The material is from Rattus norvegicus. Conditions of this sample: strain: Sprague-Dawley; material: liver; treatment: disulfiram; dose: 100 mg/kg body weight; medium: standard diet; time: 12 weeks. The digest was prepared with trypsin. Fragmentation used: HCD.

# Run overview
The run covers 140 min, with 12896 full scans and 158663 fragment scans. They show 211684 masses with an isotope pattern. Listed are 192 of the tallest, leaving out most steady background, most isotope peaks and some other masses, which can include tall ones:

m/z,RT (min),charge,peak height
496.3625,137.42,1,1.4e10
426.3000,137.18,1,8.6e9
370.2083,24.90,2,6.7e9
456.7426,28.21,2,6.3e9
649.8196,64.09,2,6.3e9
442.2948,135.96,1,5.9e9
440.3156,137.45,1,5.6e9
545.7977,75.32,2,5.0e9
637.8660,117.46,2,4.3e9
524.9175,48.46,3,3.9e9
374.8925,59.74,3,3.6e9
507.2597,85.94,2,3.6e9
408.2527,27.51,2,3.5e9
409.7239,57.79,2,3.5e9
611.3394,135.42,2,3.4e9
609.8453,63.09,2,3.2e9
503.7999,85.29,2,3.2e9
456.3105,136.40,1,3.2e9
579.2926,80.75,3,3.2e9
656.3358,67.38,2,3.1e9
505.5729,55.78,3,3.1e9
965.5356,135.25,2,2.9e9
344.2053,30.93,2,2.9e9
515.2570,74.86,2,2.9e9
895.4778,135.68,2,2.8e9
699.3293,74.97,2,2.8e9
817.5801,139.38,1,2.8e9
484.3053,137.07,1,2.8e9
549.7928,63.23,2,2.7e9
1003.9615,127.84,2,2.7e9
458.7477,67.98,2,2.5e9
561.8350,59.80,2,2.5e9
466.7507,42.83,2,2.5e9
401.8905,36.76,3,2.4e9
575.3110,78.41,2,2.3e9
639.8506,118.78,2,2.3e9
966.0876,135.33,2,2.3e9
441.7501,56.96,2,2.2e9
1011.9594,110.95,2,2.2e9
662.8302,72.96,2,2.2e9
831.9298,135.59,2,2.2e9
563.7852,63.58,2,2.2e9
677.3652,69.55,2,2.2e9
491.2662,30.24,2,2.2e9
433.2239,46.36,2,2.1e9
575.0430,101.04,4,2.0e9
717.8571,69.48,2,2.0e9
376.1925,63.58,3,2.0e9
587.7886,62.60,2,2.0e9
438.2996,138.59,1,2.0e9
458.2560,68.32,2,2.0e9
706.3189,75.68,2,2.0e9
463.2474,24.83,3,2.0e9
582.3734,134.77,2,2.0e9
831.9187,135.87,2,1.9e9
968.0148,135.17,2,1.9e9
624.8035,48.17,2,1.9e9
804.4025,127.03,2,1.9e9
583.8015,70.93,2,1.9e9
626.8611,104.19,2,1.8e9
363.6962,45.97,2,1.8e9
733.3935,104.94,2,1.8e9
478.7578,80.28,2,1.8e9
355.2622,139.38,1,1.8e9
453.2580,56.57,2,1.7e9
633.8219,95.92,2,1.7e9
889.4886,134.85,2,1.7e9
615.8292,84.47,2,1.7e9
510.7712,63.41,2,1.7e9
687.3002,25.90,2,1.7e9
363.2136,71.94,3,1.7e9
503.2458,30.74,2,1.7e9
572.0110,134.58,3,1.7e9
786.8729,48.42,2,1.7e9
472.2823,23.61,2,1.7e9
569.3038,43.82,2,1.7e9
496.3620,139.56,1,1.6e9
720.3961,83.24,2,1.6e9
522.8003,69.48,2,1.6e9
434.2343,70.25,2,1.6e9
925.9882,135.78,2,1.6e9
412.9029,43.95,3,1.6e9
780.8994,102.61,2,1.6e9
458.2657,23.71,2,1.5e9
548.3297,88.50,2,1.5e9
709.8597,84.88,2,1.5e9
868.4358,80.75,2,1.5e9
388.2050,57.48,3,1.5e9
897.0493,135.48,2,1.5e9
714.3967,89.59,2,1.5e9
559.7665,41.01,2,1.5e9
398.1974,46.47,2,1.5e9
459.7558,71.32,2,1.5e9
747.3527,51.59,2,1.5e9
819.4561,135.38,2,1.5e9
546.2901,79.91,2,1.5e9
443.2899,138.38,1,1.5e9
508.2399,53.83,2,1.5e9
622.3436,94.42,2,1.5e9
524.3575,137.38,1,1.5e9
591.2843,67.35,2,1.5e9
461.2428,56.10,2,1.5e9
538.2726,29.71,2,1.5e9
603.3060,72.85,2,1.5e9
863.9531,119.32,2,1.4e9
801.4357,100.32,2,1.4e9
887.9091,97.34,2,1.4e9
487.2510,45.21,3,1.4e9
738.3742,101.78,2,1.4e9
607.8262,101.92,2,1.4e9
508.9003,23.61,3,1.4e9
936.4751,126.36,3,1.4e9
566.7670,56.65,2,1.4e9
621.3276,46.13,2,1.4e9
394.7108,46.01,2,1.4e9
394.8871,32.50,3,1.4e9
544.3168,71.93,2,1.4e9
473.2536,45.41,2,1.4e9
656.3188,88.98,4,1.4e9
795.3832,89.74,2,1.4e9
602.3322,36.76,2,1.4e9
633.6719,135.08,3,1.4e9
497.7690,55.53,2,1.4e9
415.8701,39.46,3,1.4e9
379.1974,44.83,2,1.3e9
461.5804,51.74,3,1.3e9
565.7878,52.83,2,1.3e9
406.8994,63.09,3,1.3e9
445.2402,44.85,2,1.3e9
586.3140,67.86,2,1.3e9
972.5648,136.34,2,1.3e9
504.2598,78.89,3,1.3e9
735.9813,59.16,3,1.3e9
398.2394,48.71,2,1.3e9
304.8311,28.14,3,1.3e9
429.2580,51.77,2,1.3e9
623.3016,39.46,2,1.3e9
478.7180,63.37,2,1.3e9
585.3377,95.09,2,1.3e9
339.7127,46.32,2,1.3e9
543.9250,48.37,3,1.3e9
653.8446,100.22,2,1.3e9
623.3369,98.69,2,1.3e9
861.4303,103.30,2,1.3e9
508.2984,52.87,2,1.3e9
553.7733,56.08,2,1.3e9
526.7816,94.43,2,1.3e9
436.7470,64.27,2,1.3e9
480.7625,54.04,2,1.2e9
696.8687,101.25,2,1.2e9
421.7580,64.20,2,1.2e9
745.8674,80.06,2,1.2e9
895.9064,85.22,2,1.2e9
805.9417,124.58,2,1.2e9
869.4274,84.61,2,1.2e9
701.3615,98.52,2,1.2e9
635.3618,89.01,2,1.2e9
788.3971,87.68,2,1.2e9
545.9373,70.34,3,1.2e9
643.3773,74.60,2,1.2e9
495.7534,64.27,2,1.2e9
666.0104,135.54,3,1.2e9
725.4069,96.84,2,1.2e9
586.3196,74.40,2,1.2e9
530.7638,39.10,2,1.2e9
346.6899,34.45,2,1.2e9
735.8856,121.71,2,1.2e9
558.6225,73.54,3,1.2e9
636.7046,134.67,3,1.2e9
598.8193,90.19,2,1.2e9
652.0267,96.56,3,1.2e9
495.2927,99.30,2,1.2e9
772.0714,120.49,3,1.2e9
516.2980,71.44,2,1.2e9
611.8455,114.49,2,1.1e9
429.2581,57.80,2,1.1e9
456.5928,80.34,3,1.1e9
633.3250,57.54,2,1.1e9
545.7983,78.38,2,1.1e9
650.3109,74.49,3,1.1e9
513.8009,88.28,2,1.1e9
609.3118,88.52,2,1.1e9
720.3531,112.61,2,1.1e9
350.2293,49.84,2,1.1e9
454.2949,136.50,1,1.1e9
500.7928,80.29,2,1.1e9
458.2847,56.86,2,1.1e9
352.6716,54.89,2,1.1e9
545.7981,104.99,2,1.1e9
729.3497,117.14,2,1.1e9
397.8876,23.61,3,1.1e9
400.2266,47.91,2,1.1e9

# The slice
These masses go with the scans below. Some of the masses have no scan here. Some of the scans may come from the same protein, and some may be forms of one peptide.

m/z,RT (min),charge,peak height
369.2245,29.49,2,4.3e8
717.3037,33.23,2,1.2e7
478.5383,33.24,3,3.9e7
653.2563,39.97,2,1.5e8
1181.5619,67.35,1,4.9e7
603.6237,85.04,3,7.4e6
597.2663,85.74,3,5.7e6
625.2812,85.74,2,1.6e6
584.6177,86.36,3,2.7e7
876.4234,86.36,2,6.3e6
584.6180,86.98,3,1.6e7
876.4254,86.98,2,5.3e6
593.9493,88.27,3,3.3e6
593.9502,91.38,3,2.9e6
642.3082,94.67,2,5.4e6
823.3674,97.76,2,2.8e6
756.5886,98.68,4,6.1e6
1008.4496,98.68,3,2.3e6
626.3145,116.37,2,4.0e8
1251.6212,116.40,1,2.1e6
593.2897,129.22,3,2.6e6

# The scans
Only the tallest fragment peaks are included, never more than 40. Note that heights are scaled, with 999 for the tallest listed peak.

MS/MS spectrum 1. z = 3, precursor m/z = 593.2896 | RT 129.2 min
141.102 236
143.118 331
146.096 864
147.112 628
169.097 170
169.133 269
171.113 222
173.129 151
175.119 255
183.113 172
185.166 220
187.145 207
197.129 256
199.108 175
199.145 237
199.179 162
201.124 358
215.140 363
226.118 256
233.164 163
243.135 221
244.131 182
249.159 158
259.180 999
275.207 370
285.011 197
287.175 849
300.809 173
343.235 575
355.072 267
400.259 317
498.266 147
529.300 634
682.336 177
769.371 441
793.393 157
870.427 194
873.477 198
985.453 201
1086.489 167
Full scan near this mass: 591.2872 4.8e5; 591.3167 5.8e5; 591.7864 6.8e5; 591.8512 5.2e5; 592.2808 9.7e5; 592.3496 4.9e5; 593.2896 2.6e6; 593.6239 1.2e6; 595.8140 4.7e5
Annotated peaks: 147.112: y1; 275.207: y2; 682.336: y5; 769.371: y6; 870.427: y7; 985.453: y8; 1086.489: y9; 287.175: b2; 400.259: b3; 529.300: b4; 259.180: a2; 215.140: internal-LE-CO; 243.135: internal-LE; 244.131: internal-DK
Sequences that fit:
  [Delta:H(2)C(2)]-LFLEYTDTSYEDKK, 90%

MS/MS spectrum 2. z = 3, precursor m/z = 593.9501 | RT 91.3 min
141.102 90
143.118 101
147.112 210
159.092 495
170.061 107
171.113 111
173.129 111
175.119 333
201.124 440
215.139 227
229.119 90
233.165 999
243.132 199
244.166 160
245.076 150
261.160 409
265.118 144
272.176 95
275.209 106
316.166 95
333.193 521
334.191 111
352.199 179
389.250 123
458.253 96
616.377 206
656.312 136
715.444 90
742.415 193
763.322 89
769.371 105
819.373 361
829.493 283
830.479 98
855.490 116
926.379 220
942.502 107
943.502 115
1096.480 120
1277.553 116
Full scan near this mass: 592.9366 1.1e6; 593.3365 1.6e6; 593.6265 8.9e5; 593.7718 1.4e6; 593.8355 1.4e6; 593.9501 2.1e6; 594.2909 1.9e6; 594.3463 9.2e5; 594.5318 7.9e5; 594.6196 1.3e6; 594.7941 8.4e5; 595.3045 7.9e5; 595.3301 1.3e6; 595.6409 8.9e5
Annotated peaks: 147.112: y1; 275.209: y2; 769.371: y6; 1277.553: y10; 261.160: b2; 1096.480: y9-H2O; 233.165: a2
Sequences that fit:
  LFLEYTDT[Formyl]SYEDKK, 20%
  LFLEYT[Formyl]DTSYEDKK, 20%
Positional isomers that this scan does not fully resolve.

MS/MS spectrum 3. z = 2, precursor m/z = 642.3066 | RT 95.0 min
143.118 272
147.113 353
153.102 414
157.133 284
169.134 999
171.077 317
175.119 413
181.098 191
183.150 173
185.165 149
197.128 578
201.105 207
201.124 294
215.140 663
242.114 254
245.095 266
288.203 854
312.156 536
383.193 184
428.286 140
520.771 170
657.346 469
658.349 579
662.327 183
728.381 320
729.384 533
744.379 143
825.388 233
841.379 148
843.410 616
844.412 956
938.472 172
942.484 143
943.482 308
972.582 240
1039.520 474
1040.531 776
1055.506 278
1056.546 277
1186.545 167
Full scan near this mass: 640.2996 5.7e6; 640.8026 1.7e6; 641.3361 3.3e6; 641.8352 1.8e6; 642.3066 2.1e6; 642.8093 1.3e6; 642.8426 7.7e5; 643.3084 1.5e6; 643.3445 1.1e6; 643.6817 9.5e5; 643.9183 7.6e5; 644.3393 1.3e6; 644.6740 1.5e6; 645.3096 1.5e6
Annotated peaks: 175.119: y1; 288.203: y2; 825.388: y6; 938.472: y7; 1039.520: y8; 1186.545: y9; 245.095: b2; 181.098: b2-CH4SO
Sequences that fit:
  PM[Oxidation]TLGYW[Oxidation]DIR, 70%

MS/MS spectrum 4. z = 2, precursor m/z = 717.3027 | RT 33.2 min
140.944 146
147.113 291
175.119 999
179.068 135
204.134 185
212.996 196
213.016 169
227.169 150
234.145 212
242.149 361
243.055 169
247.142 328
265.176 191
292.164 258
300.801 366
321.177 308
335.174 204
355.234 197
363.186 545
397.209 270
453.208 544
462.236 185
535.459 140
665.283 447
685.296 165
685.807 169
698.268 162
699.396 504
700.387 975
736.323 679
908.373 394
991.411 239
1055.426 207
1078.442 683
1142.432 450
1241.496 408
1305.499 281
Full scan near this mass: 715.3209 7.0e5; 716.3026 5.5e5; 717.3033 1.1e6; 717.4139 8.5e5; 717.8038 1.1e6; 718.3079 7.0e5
Annotated peaks: 175.119: y1; 453.208: y3; 665.283: y5; 736.323: y6; 908.373: y8; 1142.432: y10; 1305.499: y11; 292.164: b2; 698.268: b6; 991.411: y9-CH4SO; 1078.442: y10-CH4SO; 1241.496: y11-CH4SO; 462.236: b4-CH4SO
Sequences that fit:
  KYSM[Oxidation]GDAPDYDR, 99%

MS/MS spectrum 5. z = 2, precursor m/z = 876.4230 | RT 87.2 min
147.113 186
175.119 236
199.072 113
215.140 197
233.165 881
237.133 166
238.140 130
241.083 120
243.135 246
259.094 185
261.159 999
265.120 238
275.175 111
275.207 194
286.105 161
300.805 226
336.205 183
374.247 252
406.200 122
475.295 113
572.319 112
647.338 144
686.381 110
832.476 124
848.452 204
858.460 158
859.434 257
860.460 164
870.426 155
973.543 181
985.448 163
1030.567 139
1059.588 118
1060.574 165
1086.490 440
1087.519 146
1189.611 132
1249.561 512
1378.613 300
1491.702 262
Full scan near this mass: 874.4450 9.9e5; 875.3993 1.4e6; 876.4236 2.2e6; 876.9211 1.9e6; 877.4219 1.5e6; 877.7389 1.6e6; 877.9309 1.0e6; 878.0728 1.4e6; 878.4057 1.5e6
Against scan 1, this peptide measures about 26.02 Da lighter. Recurring here: that scan's y1, y2, y7, y8 and y9. Shifted by that mass: scan 1's b2 to 261.159, b3 to 374.247.
Annotated peaks: 147.113: y1; 275.207: y2; 870.426: y7; 985.448: y8; 1086.490: y9; 1249.561: y10; 1378.613: y11; 1491.702: y12; 261.159: b2; 374.247: b3; 233.165: a2; 215.140: internal-LE-CO; 243.135: internal-LE; 265.120: internal-YT; 406.200: internal-LEY
Sequences that fit:
  LFLEYTDTSYEDKK, 99%

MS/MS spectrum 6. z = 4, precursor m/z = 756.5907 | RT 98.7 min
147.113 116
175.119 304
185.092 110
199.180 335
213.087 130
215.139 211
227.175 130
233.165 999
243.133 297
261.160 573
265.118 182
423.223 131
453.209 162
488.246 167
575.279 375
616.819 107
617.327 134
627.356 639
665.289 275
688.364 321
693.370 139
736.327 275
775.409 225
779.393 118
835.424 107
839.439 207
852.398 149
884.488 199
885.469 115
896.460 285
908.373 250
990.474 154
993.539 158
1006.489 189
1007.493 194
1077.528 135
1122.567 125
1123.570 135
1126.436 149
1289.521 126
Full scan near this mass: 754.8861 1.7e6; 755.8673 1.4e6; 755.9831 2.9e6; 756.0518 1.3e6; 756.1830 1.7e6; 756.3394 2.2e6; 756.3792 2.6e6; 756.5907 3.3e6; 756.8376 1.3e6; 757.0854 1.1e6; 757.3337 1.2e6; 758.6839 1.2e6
Annotated peaks: 175.119: y1; 453.209: y3; 665.289: y5; 736.327: y6; 908.373: y8; 1289.521: y11; 261.160: b2; 233.165: a2
Sequences that fit:
  LFLEYTDTSYEDKKYSMGDAPDYDR selected as M+1, 90%

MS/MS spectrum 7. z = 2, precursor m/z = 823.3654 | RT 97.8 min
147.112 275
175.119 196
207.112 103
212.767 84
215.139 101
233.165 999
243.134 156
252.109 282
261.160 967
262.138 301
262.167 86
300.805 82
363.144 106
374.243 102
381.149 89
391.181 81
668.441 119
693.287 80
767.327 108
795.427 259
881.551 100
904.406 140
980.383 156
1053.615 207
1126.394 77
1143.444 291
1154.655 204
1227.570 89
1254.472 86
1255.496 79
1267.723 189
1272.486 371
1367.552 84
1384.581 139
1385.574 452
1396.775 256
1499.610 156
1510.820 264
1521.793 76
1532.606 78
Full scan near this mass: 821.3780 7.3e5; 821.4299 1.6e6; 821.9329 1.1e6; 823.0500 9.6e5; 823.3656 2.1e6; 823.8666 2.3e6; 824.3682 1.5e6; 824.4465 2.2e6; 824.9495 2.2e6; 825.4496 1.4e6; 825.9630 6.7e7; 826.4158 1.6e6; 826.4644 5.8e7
Relative to scan 5, the neutral mass is about 106.12 Da lighter. The peaks in common include that scan's b2, b3 and y1. Shifted by that mass: scan 5's y9 to 980.383 (y8 here), y10 to 1143.444 (y9 here), y11 to 1272.486 (y10 here), y12 to 1385.574 (y11 here).
Annotated peaks: 147.112: y1; 262.138: y2; 391.181: y3; 980.383: y8; 1143.444: y9; 1272.486: y10; 1385.574: y11; 693.287: y11++; 261.160: b2; 374.243: b3; 904.406: b7; 1384.581: b11; 1499.610: b12; 1254.472: y10-H2O; 1367.552: y11-H2O; 233.165: a2; 215.139: internal-LE-CO; 243.134: internal-LE
Sequences that fit:
  LFLEYTDTSYEDK plus a sodium ion in place of a proton (+21.982 Da), site not determined, 90%

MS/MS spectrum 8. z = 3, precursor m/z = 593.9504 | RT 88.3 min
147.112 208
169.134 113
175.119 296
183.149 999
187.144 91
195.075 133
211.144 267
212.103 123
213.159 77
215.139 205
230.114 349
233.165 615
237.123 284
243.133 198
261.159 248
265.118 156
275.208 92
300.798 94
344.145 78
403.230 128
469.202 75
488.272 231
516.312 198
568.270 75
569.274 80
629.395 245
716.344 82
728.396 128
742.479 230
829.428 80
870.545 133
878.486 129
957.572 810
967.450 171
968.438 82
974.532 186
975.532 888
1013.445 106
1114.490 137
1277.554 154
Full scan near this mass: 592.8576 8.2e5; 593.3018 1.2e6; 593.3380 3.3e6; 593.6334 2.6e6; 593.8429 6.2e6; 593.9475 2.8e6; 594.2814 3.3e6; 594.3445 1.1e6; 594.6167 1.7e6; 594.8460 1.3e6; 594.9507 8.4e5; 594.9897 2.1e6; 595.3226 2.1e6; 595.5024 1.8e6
Annotated peaks: 147.112: y1; 275.208: y2; 1013.445: y8; 1114.490: y9; 1277.554: y10; 261.159: b2; 233.165: a2
Sequences that fit:
  LFLEYTDTS[Formyl]YEDKK, 20%
  LFLEYTDT[Formyl]SYEDKK, 15%
Positional isomers that this scan does not fully resolve.

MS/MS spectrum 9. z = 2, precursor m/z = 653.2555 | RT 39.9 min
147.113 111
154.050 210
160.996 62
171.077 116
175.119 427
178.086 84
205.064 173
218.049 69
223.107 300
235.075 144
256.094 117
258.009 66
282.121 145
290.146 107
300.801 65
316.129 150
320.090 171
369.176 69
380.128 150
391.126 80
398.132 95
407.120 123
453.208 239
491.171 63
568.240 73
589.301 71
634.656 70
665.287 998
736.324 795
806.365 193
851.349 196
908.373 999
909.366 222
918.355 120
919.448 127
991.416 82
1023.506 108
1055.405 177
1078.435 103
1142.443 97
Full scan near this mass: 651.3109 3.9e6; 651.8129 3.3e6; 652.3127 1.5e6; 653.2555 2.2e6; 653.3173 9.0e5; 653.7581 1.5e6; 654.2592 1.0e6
Compared with scan 4, the neutral mass is about 128.09 Da lighter. Shared peaks include scan 4's y1, y3, y5, y6, y8 and y10.
Annotated peaks: 175.119: y1; 290.146: y2; 453.208: y3; 568.240: y4; 665.287: y5; 736.324: y6; 851.349: y7; 908.373: y8; 1055.405: y9; 1142.443: y10; 398.132: b3; 1078.435: y10-CH4SO; 380.128: b3-H2O; 223.107: a2; 205.064: internal-M[Oxidation]G; 235.075: internal-SM[Oxidation]; 320.090: internal-M[Oxidation]GD; 391.126: internal-M[Oxidation]GDA; 407.120: internal-SM[Oxidation]GD
Sequences that fit:
  YSM[Oxidation]GDAPDYDR, 99%

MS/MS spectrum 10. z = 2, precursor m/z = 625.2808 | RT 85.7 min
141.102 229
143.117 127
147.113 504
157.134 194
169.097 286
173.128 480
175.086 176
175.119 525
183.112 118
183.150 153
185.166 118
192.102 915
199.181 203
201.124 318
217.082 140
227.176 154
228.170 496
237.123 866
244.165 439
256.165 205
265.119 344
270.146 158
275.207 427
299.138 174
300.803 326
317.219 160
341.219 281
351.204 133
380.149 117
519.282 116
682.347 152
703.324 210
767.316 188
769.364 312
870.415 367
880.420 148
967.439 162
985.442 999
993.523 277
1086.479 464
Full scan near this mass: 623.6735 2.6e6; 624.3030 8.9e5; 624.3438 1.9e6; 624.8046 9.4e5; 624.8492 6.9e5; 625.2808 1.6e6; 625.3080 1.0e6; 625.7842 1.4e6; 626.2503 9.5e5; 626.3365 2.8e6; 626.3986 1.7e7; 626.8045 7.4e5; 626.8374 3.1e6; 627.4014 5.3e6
Against scan 5, this peptide measures about 502.28 Da lighter. Recurring here: that scan's y1, y2, y7, y8 and y9.
Annotated peaks: 147.113: y1; 275.207: y2; 519.282: y4; 682.347: y5; 769.364: y6; 870.415: y7; 985.442: y8; 1086.479: y9; 265.119: b2; 380.149: b3; 967.439: y8-H2O; 237.123: a2
Sequences that fit:
  YTDTSYEDKK, 99%

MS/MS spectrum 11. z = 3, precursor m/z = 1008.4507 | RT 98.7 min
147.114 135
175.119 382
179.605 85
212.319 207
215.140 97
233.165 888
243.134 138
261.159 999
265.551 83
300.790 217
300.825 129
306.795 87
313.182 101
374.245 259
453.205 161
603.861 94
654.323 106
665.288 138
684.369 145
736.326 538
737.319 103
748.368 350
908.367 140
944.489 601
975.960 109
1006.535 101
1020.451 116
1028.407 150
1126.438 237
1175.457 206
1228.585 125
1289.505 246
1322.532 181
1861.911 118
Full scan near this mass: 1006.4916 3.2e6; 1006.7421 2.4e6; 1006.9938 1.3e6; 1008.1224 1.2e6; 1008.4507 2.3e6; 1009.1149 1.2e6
Annotated peaks: 175.119: y1; 453.205: y3; 665.288: y5; 736.326: y6; 908.367: y8; 1126.438: y10; 1289.505: y11; 1020.451: y17++; 261.159: b2; 374.245: b3; 233.165: a2; 215.140: internal-LE-CO; 243.134: internal-LE
Sequences that fit:
  LFLEYTDTSYEDKKYSMGDAPDYDR selected as M+1, 90%

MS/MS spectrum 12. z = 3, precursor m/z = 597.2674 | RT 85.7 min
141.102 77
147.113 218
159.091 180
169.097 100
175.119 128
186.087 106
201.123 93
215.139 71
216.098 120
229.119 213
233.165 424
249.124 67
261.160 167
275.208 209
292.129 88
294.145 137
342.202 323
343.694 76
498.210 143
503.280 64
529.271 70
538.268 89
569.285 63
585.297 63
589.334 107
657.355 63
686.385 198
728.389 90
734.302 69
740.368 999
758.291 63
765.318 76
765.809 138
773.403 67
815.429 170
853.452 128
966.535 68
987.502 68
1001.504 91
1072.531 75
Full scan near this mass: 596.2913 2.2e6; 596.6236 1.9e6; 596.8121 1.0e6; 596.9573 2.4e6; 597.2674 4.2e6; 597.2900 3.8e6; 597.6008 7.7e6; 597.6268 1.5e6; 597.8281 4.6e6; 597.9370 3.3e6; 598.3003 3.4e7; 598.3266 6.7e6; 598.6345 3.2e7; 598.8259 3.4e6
Annotated peaks: 147.113: y1; 275.208: y2; 765.318: y12++; 261.160: b2; 503.280: b4; 233.165: a2
Sequences that fit:
  LFLEYTDTSYEDKK and a calcium ion in place of two protons (+37.947 Da), position not fixed by the fragments, 40%

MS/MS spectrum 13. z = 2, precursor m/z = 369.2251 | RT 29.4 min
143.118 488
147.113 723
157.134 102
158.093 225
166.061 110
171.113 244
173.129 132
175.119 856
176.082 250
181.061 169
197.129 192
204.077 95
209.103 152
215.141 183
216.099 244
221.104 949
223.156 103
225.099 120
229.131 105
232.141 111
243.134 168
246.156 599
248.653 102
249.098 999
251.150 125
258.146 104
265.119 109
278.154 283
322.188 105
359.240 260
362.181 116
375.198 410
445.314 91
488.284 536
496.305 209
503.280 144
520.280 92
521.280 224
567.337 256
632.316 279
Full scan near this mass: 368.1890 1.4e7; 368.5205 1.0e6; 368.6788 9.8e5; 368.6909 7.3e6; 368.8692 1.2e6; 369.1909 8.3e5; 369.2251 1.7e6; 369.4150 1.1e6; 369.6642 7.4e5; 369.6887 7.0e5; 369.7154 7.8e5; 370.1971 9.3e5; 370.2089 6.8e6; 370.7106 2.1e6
Annotated peaks: 175.119: y1; 359.240: y3; 248.653: y4++; 567.337: y5; 171.113: b2; 158.093: y1-NH3; 143.118: a2; 322.188: internal-LAH
Sequences that fit:
  GLAHAIR, 65%

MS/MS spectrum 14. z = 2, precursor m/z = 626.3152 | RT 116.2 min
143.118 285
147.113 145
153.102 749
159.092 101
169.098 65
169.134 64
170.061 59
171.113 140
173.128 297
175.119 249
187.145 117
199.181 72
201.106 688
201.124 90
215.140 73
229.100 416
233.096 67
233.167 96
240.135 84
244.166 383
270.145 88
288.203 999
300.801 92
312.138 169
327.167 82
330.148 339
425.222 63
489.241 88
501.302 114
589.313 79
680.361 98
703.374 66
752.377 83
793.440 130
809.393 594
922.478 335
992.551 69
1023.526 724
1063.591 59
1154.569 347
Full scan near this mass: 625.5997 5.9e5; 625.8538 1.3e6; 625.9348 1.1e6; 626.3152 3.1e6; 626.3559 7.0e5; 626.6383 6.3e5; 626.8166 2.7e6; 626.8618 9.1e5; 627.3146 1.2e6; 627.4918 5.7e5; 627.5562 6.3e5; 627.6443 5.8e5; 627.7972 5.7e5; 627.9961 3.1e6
Annotated peaks: 175.119: y1; 288.203: y2; 589.313: y4; 752.377: y5; 809.393: y6; 922.478: y7; 1023.526: y8; 1154.569: y9; 229.100: b2; 330.148: b3; 312.138: b3-H2O; 425.222: b4-H2O; 201.106: a2; 143.118: internal-LG-CO; 171.113: internal-LG; 187.145: internal-TL-CO; 215.140: internal-TL; 233.096: internal-MT; 159.092: immonium W
Sequences that fit:
  PMTLGYWDIR, 99%

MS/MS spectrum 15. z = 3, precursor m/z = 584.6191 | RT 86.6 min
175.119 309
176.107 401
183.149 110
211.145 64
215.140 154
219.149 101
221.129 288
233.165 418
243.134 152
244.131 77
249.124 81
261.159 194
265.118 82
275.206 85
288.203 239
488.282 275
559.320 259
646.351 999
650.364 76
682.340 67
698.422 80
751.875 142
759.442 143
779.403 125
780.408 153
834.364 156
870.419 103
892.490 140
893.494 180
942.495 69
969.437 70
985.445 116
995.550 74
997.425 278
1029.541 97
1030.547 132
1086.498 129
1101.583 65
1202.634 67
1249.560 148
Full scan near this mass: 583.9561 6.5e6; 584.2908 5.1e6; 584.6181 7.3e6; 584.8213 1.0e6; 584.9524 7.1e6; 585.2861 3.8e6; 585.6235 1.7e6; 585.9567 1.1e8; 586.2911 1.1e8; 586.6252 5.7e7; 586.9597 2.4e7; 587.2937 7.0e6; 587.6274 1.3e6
The same neutral mass as scan 5, at another charge. Shared peaks include scan 5's b2, y2, y7, y8, y9 and y10.
Annotated peaks: 275.206: y2; 682.340: y5; 870.419: y7; 985.445: y8; 1086.498: y9; 1249.560: y10; 261.159: b2; 233.165: a2
Sequences that fit:
  LFLEYTDTSYEDKK, 99%

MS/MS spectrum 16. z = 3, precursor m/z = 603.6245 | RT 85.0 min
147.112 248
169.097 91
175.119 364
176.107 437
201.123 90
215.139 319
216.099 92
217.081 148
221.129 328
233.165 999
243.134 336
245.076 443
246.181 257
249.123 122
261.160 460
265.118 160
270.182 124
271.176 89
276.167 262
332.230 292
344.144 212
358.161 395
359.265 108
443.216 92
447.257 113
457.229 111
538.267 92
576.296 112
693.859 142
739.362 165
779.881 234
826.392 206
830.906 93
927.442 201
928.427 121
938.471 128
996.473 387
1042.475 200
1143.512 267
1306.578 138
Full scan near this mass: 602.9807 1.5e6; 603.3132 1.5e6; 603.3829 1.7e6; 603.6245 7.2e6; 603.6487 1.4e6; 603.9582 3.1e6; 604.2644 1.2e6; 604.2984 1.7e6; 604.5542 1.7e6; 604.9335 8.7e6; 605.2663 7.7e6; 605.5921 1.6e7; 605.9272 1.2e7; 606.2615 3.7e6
Against scan 15, this peptide measures about 57.02 Da heavier. The peaks in common include scan 15's b2. Moved by the same mass: scan 15's y2 to 332.230, y5 to 739.362, y7 to 927.442, y8 to 1042.475, y9 to 1143.512.
Annotated peaks: 147.112: y1; 332.230: y2; 447.257: y3; 576.296: y4; 739.362: y5; 826.392: y6; 927.442: y7; 1042.475: y8; 1143.512: y9; 1306.578: y10; 261.160: b2; 233.165: a2
Sequences that fit:
  LFLEYTDTSYEDK[Carbamidomethyl]K, 90%

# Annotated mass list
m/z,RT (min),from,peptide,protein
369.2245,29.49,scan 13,GLAHAIR (uncertain),"Gstm2 (or a close relative), if the peptide is right"
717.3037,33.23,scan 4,KYSM[Oxidation]GDAPDYDR,Gstm2
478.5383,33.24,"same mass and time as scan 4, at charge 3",KYSM[Oxidation]GDAPDYDR,Gstm2
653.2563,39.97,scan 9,YSM[Oxidation]GDAPDYDR,Gstm2
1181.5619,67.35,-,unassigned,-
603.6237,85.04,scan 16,LFLEYTDTSYEDK[Carbamidomethyl]K,Gstm2
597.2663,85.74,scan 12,"LFLEYTDTSYEDKK plus a calcium ion in place of two protons (+37.947 Da), site not determined (only a guess)","Gstm2, if the peptide is right"
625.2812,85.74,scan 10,YTDTSYEDKK,Gstm2
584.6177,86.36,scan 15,LFLEYTDTSYEDKK,Gstm2
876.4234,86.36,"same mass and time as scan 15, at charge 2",LFLEYTDTSYEDKK,Gstm2
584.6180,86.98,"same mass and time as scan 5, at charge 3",LFLEYTDTSYEDKK,Gstm2
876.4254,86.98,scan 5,LFLEYTDTSYEDKK,Gstm2
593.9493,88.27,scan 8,LFLEYTDTS[Formyl]YEDKK (only a guess),"Gstm2, if the peptide is right"
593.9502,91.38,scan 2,LFLEYTDT[Formyl]SYEDKK (only a guess),"Gstm2, if the peptide is right"
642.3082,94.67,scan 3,PM[Oxidation]TLGYW[Oxidation]DIR (uncertain),"Gstm2 (or a close relative), if the peptide is right"
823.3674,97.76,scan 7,LFLEYTDTSYEDK with a sodium ion in place of a proton (+21.982 Da) (unlocalised),Gstm2
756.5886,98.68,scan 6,LFLEYTDTSYEDKKYSMGDAPDYDR selected as M+1,Gstm2
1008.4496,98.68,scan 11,LFLEYTDTSYEDKKYSMGDAPDYDR selected as M+1,Gstm2
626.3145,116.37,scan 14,PMTLGYWDIR,Gstm2 (or a close relative)
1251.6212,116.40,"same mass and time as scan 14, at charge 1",PMTLGYWDIR,Gstm2 (or a close relative)
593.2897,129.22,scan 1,[Delta:H(2)C(2)]-LFLEYTDTSYEDKK,Gstm2

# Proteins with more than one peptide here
- Scans 1, 4, 5, 6, 7, 9, 10, 11, 14, 15 and 16: 7 peptides of Glutathione S-transferase Mu 2 (Gstm2, P08010). These scans cover residues 2-11 and 19-43 of its 218 residues. 1 of the peptides could also come from a close relative. Scans 2, 3, 8, 12 and 13 may belong here too.